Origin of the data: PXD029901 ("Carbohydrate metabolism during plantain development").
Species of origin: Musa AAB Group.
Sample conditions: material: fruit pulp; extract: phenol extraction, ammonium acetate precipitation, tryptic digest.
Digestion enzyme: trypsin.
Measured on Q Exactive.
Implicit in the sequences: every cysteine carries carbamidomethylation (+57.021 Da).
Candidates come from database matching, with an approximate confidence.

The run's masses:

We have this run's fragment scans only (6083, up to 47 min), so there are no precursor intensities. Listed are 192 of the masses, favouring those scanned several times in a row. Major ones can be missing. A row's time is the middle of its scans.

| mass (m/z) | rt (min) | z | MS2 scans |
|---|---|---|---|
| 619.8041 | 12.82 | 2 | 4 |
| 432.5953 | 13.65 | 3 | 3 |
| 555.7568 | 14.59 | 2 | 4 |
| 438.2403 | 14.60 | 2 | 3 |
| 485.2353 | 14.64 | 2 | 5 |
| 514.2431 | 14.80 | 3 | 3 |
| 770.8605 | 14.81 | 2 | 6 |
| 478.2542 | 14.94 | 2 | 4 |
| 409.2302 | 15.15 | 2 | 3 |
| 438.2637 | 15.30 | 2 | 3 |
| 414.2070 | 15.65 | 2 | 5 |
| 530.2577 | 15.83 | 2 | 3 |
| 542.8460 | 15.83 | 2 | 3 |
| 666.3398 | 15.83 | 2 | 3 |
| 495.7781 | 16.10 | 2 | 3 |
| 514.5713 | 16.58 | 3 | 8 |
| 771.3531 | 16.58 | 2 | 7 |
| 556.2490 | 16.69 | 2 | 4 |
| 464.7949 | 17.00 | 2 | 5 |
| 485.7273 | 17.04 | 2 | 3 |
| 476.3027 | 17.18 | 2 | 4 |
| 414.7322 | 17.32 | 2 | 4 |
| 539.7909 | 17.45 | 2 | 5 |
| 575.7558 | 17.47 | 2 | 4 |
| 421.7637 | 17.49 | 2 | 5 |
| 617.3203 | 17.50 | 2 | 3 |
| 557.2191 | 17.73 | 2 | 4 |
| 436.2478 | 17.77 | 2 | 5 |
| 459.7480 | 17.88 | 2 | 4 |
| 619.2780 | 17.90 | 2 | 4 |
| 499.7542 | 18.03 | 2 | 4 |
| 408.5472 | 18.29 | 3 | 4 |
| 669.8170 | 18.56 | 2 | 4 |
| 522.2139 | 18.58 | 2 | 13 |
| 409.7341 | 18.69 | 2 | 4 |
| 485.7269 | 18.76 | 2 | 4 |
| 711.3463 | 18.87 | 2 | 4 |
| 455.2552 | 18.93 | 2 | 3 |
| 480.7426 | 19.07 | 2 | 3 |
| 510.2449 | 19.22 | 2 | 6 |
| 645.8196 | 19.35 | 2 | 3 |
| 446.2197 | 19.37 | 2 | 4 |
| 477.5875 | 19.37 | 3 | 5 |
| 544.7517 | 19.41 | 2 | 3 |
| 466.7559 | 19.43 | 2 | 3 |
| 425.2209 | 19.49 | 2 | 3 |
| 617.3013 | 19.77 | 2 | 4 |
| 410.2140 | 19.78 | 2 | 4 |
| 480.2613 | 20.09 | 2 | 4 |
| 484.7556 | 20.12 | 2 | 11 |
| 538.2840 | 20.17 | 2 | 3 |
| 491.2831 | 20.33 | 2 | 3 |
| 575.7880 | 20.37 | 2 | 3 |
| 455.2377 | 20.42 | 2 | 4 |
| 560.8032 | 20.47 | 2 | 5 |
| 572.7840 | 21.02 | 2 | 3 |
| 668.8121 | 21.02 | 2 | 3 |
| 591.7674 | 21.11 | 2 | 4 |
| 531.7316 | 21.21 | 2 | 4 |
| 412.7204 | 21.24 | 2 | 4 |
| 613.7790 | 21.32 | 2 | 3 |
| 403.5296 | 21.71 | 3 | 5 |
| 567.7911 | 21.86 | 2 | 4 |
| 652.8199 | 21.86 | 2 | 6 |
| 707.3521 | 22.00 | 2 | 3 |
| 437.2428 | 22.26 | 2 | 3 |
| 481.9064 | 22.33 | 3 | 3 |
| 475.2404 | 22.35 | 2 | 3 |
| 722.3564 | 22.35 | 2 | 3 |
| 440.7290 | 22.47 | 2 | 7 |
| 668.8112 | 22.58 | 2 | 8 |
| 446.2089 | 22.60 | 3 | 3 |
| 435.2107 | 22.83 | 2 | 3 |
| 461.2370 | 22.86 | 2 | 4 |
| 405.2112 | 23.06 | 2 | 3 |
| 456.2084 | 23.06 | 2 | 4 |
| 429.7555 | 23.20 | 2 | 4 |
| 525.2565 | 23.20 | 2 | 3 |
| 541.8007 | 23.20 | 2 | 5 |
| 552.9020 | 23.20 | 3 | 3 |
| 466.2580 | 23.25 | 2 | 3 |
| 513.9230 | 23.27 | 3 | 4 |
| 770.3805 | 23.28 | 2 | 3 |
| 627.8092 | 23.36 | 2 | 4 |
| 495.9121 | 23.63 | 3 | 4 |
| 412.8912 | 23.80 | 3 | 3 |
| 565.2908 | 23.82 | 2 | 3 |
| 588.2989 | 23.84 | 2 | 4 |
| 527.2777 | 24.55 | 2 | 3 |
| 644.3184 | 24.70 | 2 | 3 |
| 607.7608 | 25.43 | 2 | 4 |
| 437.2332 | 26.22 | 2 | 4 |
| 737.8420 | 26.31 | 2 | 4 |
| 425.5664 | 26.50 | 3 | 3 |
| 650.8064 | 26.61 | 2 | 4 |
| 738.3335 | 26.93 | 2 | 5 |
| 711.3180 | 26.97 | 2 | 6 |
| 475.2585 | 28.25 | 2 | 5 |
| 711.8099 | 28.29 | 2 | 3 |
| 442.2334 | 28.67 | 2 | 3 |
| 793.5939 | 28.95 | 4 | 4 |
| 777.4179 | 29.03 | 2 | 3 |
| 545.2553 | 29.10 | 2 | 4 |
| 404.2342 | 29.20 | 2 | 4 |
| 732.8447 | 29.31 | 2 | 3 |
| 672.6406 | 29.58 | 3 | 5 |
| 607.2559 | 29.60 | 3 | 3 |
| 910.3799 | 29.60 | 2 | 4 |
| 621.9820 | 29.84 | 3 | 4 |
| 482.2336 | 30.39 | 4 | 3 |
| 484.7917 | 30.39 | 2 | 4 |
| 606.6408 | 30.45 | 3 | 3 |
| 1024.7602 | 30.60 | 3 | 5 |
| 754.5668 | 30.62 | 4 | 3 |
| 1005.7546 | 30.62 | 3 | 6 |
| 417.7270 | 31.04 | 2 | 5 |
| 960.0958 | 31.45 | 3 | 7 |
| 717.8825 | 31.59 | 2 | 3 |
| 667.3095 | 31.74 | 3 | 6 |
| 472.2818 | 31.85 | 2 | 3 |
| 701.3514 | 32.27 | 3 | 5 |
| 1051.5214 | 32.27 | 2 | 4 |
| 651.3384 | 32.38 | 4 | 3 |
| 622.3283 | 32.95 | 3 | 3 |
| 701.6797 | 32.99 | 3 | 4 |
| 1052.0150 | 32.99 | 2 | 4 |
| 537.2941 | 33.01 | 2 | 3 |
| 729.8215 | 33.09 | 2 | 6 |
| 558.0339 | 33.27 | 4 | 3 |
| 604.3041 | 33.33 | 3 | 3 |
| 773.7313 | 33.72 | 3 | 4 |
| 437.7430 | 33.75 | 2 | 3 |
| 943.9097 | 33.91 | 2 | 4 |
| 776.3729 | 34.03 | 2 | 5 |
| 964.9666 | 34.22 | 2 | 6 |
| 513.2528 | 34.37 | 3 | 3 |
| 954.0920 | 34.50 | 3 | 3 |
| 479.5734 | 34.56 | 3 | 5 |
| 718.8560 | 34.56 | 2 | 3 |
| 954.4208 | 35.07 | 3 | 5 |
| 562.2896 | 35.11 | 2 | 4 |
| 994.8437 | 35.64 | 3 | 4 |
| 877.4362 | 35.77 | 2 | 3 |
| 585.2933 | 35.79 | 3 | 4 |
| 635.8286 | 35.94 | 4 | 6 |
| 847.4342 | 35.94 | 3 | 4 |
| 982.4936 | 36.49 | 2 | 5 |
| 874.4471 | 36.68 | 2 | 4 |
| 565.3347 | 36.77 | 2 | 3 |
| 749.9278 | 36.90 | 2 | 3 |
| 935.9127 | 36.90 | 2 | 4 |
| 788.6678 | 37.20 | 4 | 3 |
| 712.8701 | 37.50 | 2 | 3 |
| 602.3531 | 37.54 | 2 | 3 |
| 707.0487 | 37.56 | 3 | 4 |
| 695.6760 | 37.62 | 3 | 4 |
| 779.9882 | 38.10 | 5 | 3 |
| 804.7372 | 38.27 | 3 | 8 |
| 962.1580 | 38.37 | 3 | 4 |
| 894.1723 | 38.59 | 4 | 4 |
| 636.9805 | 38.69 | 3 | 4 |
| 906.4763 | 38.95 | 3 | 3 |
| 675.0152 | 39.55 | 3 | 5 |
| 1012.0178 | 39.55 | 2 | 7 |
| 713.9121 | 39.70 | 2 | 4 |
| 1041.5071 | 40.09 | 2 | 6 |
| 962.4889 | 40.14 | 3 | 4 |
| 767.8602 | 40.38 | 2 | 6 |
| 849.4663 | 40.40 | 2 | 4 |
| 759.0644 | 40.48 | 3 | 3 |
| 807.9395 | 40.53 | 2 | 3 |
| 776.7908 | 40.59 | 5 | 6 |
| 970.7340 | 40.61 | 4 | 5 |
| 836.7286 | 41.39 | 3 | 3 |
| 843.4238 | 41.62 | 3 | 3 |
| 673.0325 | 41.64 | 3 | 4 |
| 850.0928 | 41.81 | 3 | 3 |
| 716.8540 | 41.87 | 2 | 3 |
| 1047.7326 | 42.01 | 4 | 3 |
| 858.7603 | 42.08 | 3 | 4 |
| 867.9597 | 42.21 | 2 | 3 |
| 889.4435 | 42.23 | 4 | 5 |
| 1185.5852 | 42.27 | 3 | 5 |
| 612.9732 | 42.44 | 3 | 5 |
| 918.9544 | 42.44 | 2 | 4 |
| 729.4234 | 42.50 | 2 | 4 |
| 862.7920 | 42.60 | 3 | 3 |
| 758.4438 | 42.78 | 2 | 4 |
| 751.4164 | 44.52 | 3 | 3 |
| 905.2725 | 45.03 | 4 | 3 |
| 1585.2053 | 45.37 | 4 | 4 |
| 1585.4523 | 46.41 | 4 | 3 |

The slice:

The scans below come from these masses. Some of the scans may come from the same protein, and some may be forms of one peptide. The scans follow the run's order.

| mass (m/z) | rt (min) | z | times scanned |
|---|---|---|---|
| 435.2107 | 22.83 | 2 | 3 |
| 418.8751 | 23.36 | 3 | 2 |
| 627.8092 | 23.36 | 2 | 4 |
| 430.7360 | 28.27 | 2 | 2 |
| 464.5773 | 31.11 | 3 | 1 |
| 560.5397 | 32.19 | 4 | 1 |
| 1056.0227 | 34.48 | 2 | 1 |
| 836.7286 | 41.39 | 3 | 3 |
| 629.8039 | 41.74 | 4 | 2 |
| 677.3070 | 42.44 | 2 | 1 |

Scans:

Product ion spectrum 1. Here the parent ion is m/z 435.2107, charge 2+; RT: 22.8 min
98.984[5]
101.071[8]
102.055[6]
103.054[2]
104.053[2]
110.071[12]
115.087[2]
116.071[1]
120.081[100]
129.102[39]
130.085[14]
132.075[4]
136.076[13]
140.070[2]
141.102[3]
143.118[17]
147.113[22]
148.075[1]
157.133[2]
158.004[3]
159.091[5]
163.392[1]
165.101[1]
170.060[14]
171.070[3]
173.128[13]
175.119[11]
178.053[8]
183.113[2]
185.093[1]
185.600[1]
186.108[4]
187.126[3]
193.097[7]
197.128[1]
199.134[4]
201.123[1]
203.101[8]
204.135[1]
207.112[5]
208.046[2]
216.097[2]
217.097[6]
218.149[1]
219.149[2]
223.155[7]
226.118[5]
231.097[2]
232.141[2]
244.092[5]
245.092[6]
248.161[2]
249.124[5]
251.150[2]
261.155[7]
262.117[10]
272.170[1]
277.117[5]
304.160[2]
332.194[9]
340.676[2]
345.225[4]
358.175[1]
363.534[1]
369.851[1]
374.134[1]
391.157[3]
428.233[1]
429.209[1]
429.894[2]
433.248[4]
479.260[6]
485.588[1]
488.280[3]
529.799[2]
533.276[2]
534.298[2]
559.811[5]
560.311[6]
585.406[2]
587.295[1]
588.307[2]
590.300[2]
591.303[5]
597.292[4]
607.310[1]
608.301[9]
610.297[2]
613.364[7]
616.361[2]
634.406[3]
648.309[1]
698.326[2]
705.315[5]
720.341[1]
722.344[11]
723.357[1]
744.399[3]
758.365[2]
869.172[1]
What each peak is: 147.113 y1 +K; 261.155 y2 +N; 332.194 y3 +A; 479.260 y4 +F; 608.301 y5 +E; 722.344 y6 +N; 262.117 b2 +FN; 391.157 b3 +E; 129.102 y1-H2O; 130.085 y1-NH3; 705.315 y6-NH3; 245.092 b2-NH3; 374.134 b3-NH3; 102.055 Imm-E; 120.081 Imm-F
Top hit: FNEFANK
Probability correct: 99%
Other possibilities: -
Protein: aminocyclopropanecarboxylate oxidase (A0A1L2FNE0, Musa AAB)

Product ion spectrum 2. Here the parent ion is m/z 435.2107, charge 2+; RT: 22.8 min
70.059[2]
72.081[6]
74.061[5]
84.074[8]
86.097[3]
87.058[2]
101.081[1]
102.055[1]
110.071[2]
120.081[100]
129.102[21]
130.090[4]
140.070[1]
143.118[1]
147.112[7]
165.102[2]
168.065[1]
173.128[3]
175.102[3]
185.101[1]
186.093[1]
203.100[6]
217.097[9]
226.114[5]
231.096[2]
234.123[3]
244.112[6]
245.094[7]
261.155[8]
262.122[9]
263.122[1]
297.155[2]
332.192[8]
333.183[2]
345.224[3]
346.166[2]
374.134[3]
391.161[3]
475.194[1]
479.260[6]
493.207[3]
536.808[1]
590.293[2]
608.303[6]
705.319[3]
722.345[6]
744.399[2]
The same precursor as scan 1 and at about the same time. Recurring here: scan 1's b2, b3, y1, y2, y3, y4, y5 and y6.
What each peak is: 147.112 y1 +K; 261.155 y2 +N; 332.192 y3 +A; 479.260 y4 +F; 608.303 y5 +E; 722.345 y6 +N; 262.122 b2 +FN; 391.161 b3 +E; 129.102 y1-H2O; 590.293 y5-H2O; 705.319 y6-NH3; 245.094 b2-NH3; 374.134 b3-NH3; 234.123 a2; 102.055 Imm-E; 120.081 Imm-F
Top hit: FNEFANK
Probability correct: 99%
Other possibilities: -
Protein: aminocyclopropanecarboxylate oxidase (A0A1L2FNE0, Musa AAB)

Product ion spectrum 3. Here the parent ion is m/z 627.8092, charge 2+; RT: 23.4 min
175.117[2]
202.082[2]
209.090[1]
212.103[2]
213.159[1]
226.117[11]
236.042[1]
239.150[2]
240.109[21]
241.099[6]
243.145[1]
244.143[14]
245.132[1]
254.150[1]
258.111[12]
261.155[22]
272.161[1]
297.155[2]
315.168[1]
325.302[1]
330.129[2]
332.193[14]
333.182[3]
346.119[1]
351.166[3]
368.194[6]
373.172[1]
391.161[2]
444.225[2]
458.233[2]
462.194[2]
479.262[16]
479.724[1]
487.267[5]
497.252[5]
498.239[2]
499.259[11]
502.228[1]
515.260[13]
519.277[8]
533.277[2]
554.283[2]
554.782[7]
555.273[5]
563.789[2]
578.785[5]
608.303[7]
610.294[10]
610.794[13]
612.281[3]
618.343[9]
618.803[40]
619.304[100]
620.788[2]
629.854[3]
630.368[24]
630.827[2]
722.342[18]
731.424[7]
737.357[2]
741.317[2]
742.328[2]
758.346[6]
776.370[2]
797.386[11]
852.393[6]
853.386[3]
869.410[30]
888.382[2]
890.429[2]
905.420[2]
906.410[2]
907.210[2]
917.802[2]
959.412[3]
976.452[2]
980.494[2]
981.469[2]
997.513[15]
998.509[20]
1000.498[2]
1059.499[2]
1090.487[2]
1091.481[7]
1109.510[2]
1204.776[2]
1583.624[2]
Relative to scan 1, this peptide measures about 385.20 Da heavier. Recurring here: scan 1's y2, y3, y4, y5 and y6. Moved by the same mass: scan 1's b3 to 776.370 (b6 here).
What each peak is: 261.155 y2 +NK; 332.193 y3 +A; 479.262 y4 +F; 608.303 y5 +E; 722.342 y6 +N; 869.410 y7 +F; 997.513 y8 +K; 499.259 y8(2+); 258.111 b2 +EQ; 533.277 b4 +KF; 776.370 b6 +NE; 243.145 y2-H2O; 315.168 y3-NH3; 852.393 y7-NH3; 980.494 y8-NH3; 554.283 y9-H2O(2+); 554.782 y9-NH3(2+); 368.194 b3-H2O; 515.260 b4-H2O; 758.346 b6-H2O; 905.420 b7-H2O; 906.410 b7-NH3; 976.452 b8-H2O; 1090.487 b9-H2O; 1091.481 b9-NH3; 618.803 prec-H2O(2+); 619.304 prec-NH3(2+); 391.161 internal FNE
Top hit: EQKFNEFANK
Probability correct: 99%
Other possibilities: -
Protein: aminocyclopropanecarboxylate oxidase (A0A1L2FNE0, Musa AAB)

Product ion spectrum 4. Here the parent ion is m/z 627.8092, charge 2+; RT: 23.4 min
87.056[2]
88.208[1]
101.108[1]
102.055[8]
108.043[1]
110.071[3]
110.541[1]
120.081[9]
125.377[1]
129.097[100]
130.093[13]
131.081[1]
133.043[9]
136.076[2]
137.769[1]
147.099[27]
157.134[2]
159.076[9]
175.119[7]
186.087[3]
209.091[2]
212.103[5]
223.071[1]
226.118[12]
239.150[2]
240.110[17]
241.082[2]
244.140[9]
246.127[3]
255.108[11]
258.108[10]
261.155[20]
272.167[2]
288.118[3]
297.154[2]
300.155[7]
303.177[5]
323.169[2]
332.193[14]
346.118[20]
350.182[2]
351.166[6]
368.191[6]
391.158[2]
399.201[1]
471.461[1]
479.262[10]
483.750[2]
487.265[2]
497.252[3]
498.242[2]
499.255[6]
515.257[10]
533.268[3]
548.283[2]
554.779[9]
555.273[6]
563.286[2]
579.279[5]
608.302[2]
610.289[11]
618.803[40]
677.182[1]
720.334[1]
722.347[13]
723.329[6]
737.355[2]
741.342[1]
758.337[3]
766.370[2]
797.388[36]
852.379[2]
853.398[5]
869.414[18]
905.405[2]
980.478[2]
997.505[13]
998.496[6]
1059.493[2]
The same precursor as scan 3 and at about the same time. Shared peaks include that scan's y2, y3, y4, y5, y6, y7, y8 and y8(2+).
What each peak is: 261.155 y2 +NK; 332.193 y3 +A; 479.262 y4 +F; 608.302 y5 +E; 722.347 y6 +N; 869.414 y7 +F; 997.505 y8 +K; 499.255 y8(2+); 563.286 y9(2+) +Q; 258.108 b2 +EQ; 533.268 b4 +KF; 852.379 y7-NH3; 980.478 y8-NH3; 554.779 y9-NH3(2+); 241.082 b2-NH3; 368.191 b3-H2O; 515.257 b4-H2O; 905.405 b7-H2O; 102.055 a1; 618.803 prec-H2O(2+); 391.158 internal FNE; 87.056 Imm-N; 101.108 Imm-K; 120.081 Imm-F
Top hit: EQKFNEFANK
Probability correct: 99%
Other possibilities: -
Protein: aminocyclopropanecarboxylate oxidase (A0A1L2FNE0, Musa AAB)

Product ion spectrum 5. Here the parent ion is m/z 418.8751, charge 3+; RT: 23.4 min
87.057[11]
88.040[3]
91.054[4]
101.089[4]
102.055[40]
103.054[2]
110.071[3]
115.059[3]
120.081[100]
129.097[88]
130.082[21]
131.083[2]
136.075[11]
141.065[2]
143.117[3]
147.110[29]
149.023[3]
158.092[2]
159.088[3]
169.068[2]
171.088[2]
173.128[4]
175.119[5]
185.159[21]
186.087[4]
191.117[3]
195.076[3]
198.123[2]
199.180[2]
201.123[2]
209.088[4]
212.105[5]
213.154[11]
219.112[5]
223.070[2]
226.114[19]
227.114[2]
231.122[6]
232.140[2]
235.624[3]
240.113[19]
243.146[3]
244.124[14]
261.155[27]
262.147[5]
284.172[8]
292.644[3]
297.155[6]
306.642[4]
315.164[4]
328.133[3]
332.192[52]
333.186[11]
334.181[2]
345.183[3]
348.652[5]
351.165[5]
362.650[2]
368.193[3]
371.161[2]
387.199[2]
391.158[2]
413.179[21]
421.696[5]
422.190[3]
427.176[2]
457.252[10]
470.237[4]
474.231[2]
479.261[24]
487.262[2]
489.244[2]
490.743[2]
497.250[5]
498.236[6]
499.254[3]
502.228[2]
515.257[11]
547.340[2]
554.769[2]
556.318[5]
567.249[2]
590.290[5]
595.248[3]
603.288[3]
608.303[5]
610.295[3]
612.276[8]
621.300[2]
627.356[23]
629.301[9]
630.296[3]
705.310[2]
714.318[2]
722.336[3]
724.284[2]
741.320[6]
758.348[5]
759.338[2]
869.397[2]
Same neutral mass as scan 3, at another charge and at about the same time. Shared peaks include scan 3's y2, y3, y4, y5, y6 and y8(2+).
What each peak is: 147.110 y1 +K; 261.155 y2 +N; 131.083 y2(2+); 332.192 y3 +A; 479.261 y4 +F; 608.303 y5 +E; 722.336 y6 +N; 499.254 y8(2+) +KF; 243.146 y2-H2O; 315.164 y3-NH3; 590.290 y5-H2O; 705.310 y6-NH3; 490.743 y8-NH3(2+); 554.769 y9-NH3(2+); 368.193 b3-H2O; 515.257 b4-H2O; 629.301 b5-H2O; 630.296 b5-NH3; 758.348 b6-H2O; 759.338 b6-NH3; 102.055 a1; 158.092 internal AN-CO; 186.087 internal AN; 191.117 internal FA-CO; 219.112 internal FA; 391.158 internal FNE; 120.081 Imm-F
Top hit: EQKFNEFANK
Probability correct: 99%
Other possibilities: -
Protein: aminocyclopropanecarboxylate oxidase (A0A1L2FNE0, Musa AAB)

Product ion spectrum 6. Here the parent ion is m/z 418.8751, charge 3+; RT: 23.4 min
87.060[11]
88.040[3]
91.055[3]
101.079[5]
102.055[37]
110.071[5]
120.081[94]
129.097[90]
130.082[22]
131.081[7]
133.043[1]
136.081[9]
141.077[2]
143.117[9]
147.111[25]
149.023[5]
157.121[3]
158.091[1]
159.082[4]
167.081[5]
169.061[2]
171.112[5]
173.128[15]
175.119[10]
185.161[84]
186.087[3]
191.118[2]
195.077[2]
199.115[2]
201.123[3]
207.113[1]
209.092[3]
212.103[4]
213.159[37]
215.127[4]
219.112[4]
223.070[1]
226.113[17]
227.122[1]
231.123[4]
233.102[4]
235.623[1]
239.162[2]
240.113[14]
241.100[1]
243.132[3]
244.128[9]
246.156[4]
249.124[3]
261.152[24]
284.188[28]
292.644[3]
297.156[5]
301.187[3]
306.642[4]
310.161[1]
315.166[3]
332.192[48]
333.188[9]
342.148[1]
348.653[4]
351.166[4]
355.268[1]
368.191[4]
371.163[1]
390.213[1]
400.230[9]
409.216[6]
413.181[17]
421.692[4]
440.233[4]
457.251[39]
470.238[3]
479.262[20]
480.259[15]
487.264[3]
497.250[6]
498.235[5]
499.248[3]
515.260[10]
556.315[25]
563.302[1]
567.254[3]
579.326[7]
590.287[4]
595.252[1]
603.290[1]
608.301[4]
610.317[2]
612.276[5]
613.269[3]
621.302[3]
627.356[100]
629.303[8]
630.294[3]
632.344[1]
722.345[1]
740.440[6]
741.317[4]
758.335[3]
The same precursor as scan 5 and at about the same time. Recurring here: scan 5's y1, y2, y2(2+), y3, y4, y5 and y6.
What each peak is: 147.111 y1 +K; 261.152 y2 +N; 131.081 y2(2+); 332.192 y3 +A; 479.262 y4 +F; 608.301 y5 +E; 722.345 y6 +N; 244.128 y2-NH3; 315.166 y3-NH3; 590.287 y5-H2O; 368.191 b3-H2O; 515.260 b4-H2O; 629.303 b5-H2O; 630.294 b5-NH3; 758.335 b6-H2O; 102.055 a1; 390.213 internal KFN; 120.081 Imm-F
Top hit: EQKFNEFANK
Probability correct: 99%
Other possibilities: -
Protein: aminocyclopropanecarboxylate oxidase (A0A1L2FNE0, Musa AAB)

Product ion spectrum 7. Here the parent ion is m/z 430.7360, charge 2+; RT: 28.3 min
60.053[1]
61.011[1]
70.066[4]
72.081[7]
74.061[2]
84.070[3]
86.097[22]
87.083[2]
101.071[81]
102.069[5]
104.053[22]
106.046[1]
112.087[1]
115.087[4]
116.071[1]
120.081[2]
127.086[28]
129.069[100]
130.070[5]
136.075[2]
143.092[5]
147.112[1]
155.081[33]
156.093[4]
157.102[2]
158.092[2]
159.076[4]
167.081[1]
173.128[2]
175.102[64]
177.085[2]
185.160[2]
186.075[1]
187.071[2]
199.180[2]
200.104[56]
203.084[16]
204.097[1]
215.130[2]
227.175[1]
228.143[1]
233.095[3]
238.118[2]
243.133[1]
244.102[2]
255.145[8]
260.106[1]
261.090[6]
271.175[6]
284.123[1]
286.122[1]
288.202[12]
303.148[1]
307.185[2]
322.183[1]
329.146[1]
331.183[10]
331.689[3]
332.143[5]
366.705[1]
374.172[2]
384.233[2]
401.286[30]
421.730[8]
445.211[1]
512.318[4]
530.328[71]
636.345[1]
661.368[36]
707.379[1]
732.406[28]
What each peak is: 288.202 y2 +LR; 401.286 y3 +I; 530.328 y4 +E; 661.368 y5 +M; 732.406 y6 +A; 366.705 y6(2+); 200.104 b3 +GAA; 158.092 y1-NH3; 271.175 y2-NH3; 512.318 y4-H2O; 322.183 y5-H2O(2+); 101.071 a2; 421.730 prec-H2O(2+); 199.180 internal IL-CO; 203.084 internal AM; 227.175 internal IL; 233.095 internal ME-CO; 243.133 internal EI; 261.090 internal ME; 374.172 internal MEI; 445.211 internal AMEI; 86.097 Imm-L/I; 104.053 Imm-M; 112.087 Imm-R-NH3
Top hit: GAAMEILR
Probability correct: 99%
Other possibilities: -
Protein: aminocyclopropanecarboxylate oxidase (A0A1L2FNE0, Musa AAB)

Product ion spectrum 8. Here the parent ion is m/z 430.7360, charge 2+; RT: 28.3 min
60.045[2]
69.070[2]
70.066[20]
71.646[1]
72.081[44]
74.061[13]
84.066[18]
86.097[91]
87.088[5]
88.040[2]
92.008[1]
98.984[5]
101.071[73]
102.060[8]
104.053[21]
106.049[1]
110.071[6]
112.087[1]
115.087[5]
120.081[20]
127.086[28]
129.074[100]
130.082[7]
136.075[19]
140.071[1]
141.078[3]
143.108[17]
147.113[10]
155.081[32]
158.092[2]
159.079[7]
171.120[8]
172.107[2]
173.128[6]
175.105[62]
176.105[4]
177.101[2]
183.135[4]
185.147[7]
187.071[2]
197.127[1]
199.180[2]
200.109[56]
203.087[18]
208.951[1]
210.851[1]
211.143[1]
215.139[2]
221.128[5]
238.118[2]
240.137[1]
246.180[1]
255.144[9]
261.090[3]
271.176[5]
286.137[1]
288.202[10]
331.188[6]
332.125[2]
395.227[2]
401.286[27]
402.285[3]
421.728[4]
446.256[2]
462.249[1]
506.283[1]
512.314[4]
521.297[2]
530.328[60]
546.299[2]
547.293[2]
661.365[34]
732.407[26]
The same precursor as scan 7 and at about the same time. The peaks in common include that scan's y2, y3, y4, y5 and y6.
What each peak is: 288.202 y2 +LR; 401.286 y3 +I; 530.328 y4 +E; 661.365 y5 +M; 331.188 y5(2+); 732.407 y6 +A; 158.092 y1-NH3; 271.176 y2-NH3; 512.314 y4-H2O; 101.071 a2; 172.107 a3; 421.728 prec-H2O(2+); 332.125 internal AME; 86.097 Imm-L/I; 104.053 Imm-M; 112.087 Imm-R-NH3
Top hit: GAAMEILR
Probability correct: 99%
Other possibilities: -
Protein: aminocyclopropanecarboxylate oxidase (A0A1L2FNE0, Musa AAB)

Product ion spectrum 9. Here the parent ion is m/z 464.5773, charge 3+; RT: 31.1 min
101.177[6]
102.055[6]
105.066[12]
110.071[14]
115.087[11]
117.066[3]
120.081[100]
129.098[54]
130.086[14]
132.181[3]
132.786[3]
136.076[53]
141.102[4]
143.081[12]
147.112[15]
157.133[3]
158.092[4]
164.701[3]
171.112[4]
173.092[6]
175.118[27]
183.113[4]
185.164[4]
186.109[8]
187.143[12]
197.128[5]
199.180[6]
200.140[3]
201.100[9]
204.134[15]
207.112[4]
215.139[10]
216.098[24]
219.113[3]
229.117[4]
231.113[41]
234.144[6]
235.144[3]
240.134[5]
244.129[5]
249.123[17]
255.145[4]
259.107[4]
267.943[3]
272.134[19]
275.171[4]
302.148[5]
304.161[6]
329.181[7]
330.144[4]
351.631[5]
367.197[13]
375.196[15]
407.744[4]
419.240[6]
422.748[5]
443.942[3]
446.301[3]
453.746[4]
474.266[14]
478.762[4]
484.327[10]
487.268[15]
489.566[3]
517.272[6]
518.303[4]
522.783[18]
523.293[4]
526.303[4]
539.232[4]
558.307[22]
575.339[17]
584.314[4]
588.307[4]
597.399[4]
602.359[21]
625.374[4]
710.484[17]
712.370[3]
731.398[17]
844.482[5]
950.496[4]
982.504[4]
What each peak is: 175.118 y1 +R; 304.161 y2 +E; 375.196 y3 +A; 474.266 y4 +V; 602.359 y5 +K; 731.398 y6 +E; 844.482 y7 +I; 422.748 y7(2+); 487.268 y8(2+) +E; 522.783 y9(2+) +A; 558.307 y10(2+) +A; 158.092 y1-NH3; 478.762 y8-NH3(2+); 259.107 b2-H2O; 330.144 b3-H2O; 102.055 a1; 249.123 a2; 120.081 Imm-F
Top hit: EFAAEIEKVAER
Probability correct: 99%
Other possibilities: -
Protein: aminocyclopropanecarboxylate oxidase (A0A1L2FNE0, Musa AAB)

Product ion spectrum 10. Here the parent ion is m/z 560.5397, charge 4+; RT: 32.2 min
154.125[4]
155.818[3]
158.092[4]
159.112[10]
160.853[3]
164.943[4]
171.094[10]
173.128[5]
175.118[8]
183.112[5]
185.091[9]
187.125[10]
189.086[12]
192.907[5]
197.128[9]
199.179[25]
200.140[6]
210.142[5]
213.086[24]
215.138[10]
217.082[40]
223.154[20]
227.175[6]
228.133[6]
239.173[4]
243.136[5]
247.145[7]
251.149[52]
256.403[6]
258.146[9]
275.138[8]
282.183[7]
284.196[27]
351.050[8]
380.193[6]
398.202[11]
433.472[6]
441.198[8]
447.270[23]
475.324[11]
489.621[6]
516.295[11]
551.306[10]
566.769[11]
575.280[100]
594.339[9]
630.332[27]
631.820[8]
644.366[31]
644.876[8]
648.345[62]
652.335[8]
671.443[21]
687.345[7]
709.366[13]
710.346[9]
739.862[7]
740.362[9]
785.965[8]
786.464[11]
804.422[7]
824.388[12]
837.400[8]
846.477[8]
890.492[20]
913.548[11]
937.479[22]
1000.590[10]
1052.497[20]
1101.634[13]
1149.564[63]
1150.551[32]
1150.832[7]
What each peak is: 594.339 y4; 709.366 y5 +D; 824.388 y6 +D; 937.479 y7 +L; 1052.497 y8 +D; 1149.564 y9 +P; 575.280 y9(2+); 631.820 y10(2+) +I; 739.862 y12(2+) +SE; 251.149 b2 +HL; 447.270 b4 +PV; 648.345 b6 +SN; 566.769 y9-NH3(2+); 687.345 y11-H2O(2+); 215.138 b4-H2O(2+); 516.295 b5-H2O; 630.332 b6-H2O; 223.154 a2; 185.091 internal PD-CO; 189.086 internal SE-CO; 197.128 internal PV; 200.140 internal NI-CO; 213.086 internal PD; 217.082 internal SE; 228.133 internal NI; 398.202 internal PVSN; 441.198 internal PDLD; 740.362 y12(2+)+i
Top hit: HLPVSNISEIPDLDDQYRK
Probability correct: 99%
Other possibilities: -
Protein: aminocyclopropanecarboxylate oxidase (A0A1L2FNE0, Musa AAB)

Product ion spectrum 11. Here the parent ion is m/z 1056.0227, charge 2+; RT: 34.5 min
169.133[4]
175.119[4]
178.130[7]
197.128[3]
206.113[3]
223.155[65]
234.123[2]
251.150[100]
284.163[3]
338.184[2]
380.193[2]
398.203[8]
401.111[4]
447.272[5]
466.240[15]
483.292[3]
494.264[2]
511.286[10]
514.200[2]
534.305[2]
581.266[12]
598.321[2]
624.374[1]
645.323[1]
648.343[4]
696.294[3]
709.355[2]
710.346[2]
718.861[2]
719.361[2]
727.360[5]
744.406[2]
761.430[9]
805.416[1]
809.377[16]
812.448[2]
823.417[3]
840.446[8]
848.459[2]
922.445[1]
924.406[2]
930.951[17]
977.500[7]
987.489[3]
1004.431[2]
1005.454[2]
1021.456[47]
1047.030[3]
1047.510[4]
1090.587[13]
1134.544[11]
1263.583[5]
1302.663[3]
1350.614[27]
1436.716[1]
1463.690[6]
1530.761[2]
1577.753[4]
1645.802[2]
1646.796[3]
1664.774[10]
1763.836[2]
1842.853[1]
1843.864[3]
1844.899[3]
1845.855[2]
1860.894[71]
Compared with scan 10, the neutral mass is about 128.10 Da lighter. The peaks in common include scan 10's b2, b4 and b6. Moved by the same mass: that scan's y4 to 466.240 (y3 here), y5 to 581.266 (y4 here), y6 to 696.294 (y5 here), y7 to 809.377 (y6 here), y8 to 924.406 (y7 here).
What each peak is: 175.119 y1 +R; 338.184 y2 +Y; 466.240 y3 +Q; 581.266 y4 +D; 696.294 y5 +D; 809.377 y6 +L; 924.406 y7 +D; 1021.456 y8 +P; 1134.544 y9 +I; 1263.583 y10 +E; 1350.614 y11 +S; 1463.690 y12 +I; 1577.753 y13 +N; 1664.774 y14 +S; 1763.836 y15 +V; 1860.894 y16 +P; 930.951 y16(2+); 987.489 y17(2+) +L; 251.150 b2 +HL; 447.272 b4 +PV; 534.305 b5 +S; 648.343 b6 +N; 761.430 b7 +I; 848.459 b8 +S; 977.500 b9 +E; 1090.587 b10 +I; 1302.663 b12 +PD; 1530.761 b14 +LD; 1645.802 b15 +D; 1004.431 y8-NH3; 1843.864 y16-NH3; 922.445 y16-NH3(2+); 744.406 b7-NH3; 223.155 a2; 1047.510 prec-NH3(2+); 169.133 internal PV-CO; 197.128 internal PV; 398.203 internal PVSN; 511.286 internal PVSNI; 598.321 internal PVSNIS; 1646.796 b15+i
Top hit: HLPVSNISEIPDLDDQYR
Probability correct: 99%
Other possibilities: -
Protein: aminocyclopropanecarboxylate oxidase (A0A1L2FNE0, Musa AAB)

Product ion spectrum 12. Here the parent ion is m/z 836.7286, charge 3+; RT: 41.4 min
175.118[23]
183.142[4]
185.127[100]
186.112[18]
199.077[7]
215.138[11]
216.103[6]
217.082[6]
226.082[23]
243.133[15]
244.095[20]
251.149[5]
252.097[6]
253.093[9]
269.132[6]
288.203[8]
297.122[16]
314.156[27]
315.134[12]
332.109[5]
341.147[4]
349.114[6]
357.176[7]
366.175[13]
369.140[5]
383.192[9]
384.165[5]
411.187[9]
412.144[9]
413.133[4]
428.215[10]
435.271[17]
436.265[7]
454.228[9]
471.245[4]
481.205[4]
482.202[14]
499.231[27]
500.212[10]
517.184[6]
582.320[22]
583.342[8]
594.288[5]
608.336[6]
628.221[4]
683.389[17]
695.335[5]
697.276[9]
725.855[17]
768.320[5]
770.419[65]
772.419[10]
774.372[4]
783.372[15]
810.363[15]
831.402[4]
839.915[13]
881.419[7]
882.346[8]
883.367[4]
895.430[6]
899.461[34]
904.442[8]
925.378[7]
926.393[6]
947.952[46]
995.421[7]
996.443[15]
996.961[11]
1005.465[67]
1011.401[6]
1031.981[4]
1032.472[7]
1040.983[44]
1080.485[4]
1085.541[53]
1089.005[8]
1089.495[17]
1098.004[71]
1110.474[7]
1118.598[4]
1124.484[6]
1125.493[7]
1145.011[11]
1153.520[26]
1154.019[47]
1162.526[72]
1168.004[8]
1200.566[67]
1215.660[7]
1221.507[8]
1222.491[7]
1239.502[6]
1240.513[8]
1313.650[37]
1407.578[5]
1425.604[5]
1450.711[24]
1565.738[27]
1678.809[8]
What each peak is: 175.118 y1 +R; 288.203 y2 +L; 435.271 y3 +F; 683.389 y5 +TF; 770.419 y6 +S; 899.461 y7 +E; 1085.541 y8 +W; 1200.566 y9 +D; 1313.650 y10 +L; 1450.711 y11 +H; 725.855 y11(2+); 1565.738 y12 +D; 783.372 y12(2+); 1678.809 y13 +I; 839.915 y13(2+); 904.442 y14(2+) +E; 947.952 y15(2+) +S; 1005.465 y16(2+) +D; 1040.983 y17(2+) +A; 1098.004 y18(2+) +N; 1162.526 y19(2+) +E; 185.127 b2 +AL; 428.215 b4 +EN; 774.372 y12-H2O(2+); 831.402 y13-NH3(2+); 895.430 y14-H2O(2+); 1031.981 y17-H2O(2+); 1032.472 y17-NH3(2+); 1089.005 y18-H2O(2+); 1089.495 y18-NH3(2+); 1153.520 y19-H2O(2+); 1154.019 y19-NH3(2+); 411.187 b4-NH3; 215.138 internal LE-CO; 217.082 internal SE; 226.082 internal EN-H2O; 243.133 internal LE; 244.095 internal EN; 251.149 internal HL; 253.093 internal DH; 332.109 internal DSE; 357.176 internal LEN; 366.175 internal IDH; 481.205 internal DHLD
Top hit: ALENADSEIDHLDWESTFFLR
Probability correct: 99%
Other possibilities: -
Protein: aminocyclopropanecarboxylate oxidase (A0A1L2FNE0, Musa AAB)

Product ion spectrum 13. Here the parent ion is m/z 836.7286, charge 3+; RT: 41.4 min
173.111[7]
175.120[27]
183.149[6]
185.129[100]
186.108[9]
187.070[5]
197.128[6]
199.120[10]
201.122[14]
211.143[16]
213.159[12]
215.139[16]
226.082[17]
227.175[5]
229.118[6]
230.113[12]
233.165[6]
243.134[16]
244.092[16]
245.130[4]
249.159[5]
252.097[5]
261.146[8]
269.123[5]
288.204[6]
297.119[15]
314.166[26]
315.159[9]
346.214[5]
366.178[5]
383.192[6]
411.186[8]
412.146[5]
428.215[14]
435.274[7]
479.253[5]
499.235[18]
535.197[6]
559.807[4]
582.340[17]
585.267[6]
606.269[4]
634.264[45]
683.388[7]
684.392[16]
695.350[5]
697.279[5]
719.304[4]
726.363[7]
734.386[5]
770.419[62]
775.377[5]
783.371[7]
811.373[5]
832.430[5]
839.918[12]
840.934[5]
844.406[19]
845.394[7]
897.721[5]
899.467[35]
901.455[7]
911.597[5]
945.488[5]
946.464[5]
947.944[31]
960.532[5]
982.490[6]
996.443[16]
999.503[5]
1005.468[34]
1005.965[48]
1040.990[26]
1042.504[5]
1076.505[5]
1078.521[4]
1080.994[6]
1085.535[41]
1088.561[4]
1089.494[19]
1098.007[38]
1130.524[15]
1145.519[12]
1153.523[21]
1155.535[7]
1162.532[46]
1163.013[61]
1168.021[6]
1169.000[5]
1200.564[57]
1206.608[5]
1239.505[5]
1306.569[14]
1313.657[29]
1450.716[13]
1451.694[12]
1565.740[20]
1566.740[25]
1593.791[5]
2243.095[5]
The same precursor as scan 12 and at about the same time. Recurring here: scan 12's y12, y12(2+), y13(2+), y15(2+), y16(2+), y17(2+), y18(2+) and y19(2+).
What each peak is: 175.120 y1 +R; 288.204 y2 +L; 435.274 y3 +F; 582.340 y4 +F; 683.388 y5 +T; 770.419 y6 +S; 899.467 y7 +E; 1085.535 y8 +W; 1200.564 y9 +D; 1313.657 y10 +L; 1450.716 y11 +H; 1565.740 y12 +D; 783.371 y12(2+); 839.918 y13(2+) +I; 947.944 y15(2+) +SE; 1005.468 y16(2+) +D; 1040.990 y17(2+) +A; 1098.007 y18(2+) +N; 1162.532 y19(2+) +E; 185.129 b2 +AL; 428.215 b4 +EN; 1089.494 y18-NH3(2+); 1153.523 y19-H2O(2+); 411.186 b4-NH3; 201.122 internal ID-CO; 215.139 internal LE-CO; 226.082 internal EN-H2O; 229.118 internal ID; 243.134 internal LE; 244.092 internal EN; 366.178 internal IDH; 1005.965 y16(2+)+i; 1566.740 y12+i
Top hit: ALENADSEIDHLDWESTFFLR
Probability correct: 99%
Other possibilities: -
Protein: aminocyclopropanecarboxylate oxidase (A0A1L2FNE0, Musa AAB)

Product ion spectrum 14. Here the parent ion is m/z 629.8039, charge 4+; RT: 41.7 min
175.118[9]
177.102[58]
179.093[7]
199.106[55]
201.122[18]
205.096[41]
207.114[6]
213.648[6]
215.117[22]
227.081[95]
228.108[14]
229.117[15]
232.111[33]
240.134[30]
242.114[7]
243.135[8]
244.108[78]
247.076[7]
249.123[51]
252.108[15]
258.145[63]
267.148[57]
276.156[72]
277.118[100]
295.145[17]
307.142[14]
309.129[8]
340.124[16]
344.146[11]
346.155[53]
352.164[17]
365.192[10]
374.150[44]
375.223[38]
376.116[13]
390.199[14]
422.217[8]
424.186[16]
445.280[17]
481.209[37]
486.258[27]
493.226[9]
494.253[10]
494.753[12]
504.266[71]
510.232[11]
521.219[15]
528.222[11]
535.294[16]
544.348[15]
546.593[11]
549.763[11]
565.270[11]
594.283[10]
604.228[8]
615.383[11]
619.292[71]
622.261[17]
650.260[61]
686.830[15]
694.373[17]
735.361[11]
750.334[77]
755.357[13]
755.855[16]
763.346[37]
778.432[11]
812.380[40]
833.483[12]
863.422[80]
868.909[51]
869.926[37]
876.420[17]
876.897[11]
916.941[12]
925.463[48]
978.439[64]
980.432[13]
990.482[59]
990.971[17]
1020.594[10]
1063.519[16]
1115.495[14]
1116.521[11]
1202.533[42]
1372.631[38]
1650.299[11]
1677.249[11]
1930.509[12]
What each peak is: 276.156 y2 +EK; 375.223 y3 +V; 504.266 y4 +E; 619.292 y5 +D; 750.334 y6 +M; 863.422 y7 +L; 978.439 y8 +D; 1115.495 y9 +H; 1202.533 y10 +S; 1372.631 y12 +GI; 686.830 y12(2+); 755.357 y13(2+) +H; 812.380 y14(2+) +N; 868.909 y15(2+) +L; 925.463 y16(2+) +I; 1063.519 y18(2+) +FE; 244.108 b2 +WG; 258.145 y2-H2O; 486.258 y4-H2O; 481.209 y8-NH3(2+); 916.941 y16-NH3(2+); 990.482 b8-NH3; 177.102 internal GF-CO; 201.122 internal IS; 205.096 internal GF; 229.117 internal DL; 243.135 internal EI; 247.076 internal MD; 249.123 internal FE-CO; 252.108 internal NH; 267.148 internal FF-CO; 277.118 internal FE; 295.145 internal FF; 309.129 internal NHG; 340.124 internal SHD; 344.146 internal DEV; 352.164 internal GFF; 365.192 internal LNH; 376.116 internal MDE; 390.199 internal FEI; 422.217 internal LNHG; 424.186 internal FFE; 755.855 y13(2+)+i
Top hit: WGFFEILNHGISHDLMDEVEK
Probability correct: 99%
Other possibilities: -
Protein: aminocyclopropanecarboxylate oxidase (A0A1L2FNE0, Musa AAB)

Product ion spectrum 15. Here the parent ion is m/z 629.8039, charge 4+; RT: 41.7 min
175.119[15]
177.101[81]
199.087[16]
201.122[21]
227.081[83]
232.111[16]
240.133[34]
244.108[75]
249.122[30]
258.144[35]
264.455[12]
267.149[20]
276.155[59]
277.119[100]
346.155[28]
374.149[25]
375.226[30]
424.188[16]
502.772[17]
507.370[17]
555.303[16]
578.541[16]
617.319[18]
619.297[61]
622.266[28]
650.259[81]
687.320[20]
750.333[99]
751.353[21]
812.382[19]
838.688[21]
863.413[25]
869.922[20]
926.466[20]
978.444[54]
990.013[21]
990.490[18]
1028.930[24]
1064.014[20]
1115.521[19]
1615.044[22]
Same precursor as scan 14 and at about the same time. The peaks in common include that scan's b2, y2, y3, y5, y6, y7, y8 and y14(2+).
What each peak is: 276.155 y2 +EK; 375.226 y3 +V; 619.297 y5 +DE; 750.333 y6 +M; 863.413 y7 +L; 978.444 y8 +D; 1115.521 y9 +H; 812.382 y14(2+); 617.319 y16(3+) +IL; 244.108 b2 +WG; 258.144 y2-H2O; 990.490 b8-NH3; 424.188 internal FFE
Top hit: WGFFEILNHGISHDLMDEVEK
Probability correct: 99%
Other possibilities: -
Protein: aminocyclopropanecarboxylate oxidase (A0A1L2FNE0, Musa AAB)

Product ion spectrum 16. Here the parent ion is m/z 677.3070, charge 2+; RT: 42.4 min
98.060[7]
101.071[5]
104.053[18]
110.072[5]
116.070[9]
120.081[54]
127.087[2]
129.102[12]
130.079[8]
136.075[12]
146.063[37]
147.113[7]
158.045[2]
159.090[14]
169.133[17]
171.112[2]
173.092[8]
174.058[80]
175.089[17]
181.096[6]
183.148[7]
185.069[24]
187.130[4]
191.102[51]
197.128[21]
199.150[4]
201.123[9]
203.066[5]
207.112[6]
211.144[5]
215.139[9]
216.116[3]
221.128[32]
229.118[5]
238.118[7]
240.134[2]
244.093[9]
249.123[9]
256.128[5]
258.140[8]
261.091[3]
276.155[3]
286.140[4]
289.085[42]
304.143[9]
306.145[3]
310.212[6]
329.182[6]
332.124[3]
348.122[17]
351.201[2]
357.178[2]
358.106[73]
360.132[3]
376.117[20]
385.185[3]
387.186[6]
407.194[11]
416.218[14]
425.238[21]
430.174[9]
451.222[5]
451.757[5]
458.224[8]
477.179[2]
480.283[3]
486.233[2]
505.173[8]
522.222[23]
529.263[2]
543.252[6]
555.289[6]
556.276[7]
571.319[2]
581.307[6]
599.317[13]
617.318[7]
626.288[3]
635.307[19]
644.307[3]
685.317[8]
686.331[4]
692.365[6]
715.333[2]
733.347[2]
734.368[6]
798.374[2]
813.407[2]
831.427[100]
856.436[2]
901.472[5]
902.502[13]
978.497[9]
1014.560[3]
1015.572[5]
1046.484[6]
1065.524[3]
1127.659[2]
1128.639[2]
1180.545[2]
What each peak is: 147.113 y1 +K; 276.155 y2 +E; 407.194 y3 +M; 522.222 y4 +D; 635.307 y5 +I; 734.368 y6 +V; 831.427 y7 +P; 416.218 y7(2+); 978.497 y8 +F; 1065.524 y9 +S; 1180.545 y10 +D; 174.058 b1 +[Acetyl]-M; 289.085 b2 +D; 376.117 b3 +S; 129.102 y1-H2O; 813.407 y7-H2O; 358.106 b3-H2O; 505.173 b4-H2O; 146.063 a1; 261.091 a2; 348.122 a3; 169.133 internal PV-CO; 197.128 internal PV; 201.123 internal ID-CO; 203.066 internal DS; 229.118 internal ID; 310.212 internal PVI; 425.238 internal PVID; 556.276 internal PVIDM; 685.317 internal PVIDME; 104.053 Imm-M; 120.081 Imm-F
Top hit: [Acetyl]-MDSFPVIDMEK
Probability correct: 99%
Other possibilities: -
Protein: aminocyclopropanecarboxylate oxidase (A0A1L2FNE0, Musa AAB)

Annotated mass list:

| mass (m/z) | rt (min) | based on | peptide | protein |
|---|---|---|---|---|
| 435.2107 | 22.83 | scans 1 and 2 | FNEFANK | aminocyclopropanecarboxylate oxidase (A0A1L2FNE0) |
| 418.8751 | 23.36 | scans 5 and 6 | EQKFNEFANK | aminocyclopropanecarboxylate oxidase (A0A1L2FNE0) |
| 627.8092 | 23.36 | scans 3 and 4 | EQKFNEFANK | aminocyclopropanecarboxylate oxidase (A0A1L2FNE0) |
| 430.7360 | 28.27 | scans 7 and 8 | GAAMEILR | aminocyclopropanecarboxylate oxidase (A0A1L2FNE0) |
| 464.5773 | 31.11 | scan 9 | EFAAEIEKVAER | aminocyclopropanecarboxylate oxidase (A0A1L2FNE0) |
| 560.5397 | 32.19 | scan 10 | HLPVSNISEIPDLDDQYRK | aminocyclopropanecarboxylate oxidase (A0A1L2FNE0) |
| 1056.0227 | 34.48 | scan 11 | HLPVSNISEIPDLDDQYR | aminocyclopropanecarboxylate oxidase (A0A1L2FNE0) |
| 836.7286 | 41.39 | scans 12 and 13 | ALENADSEIDHLDWESTFFLR | aminocyclopropanecarboxylate oxidase (A0A1L2FNE0) |
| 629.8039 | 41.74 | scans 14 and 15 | WGFFEILNHGISHDLMDEVEK | aminocyclopropanecarboxylate oxidase (A0A1L2FNE0) |
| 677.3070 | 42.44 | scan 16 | [Acetyl]-MDSFPVIDMEK | aminocyclopropanecarboxylate oxidase (A0A1L2FNE0) |

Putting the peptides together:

- Scans 1, 2, 3, 4, 5, 6, 7, 8, 9, 10, 11, 12, 13, 14, 15 and 16: 9 peptides of aminocyclopropanecarboxylate oxidase (A0A1L2FNE0, Musa AAB). These scans cover residues 1-11, 18-25, 31-51, 62-111 and 115-126 of its 318 residues.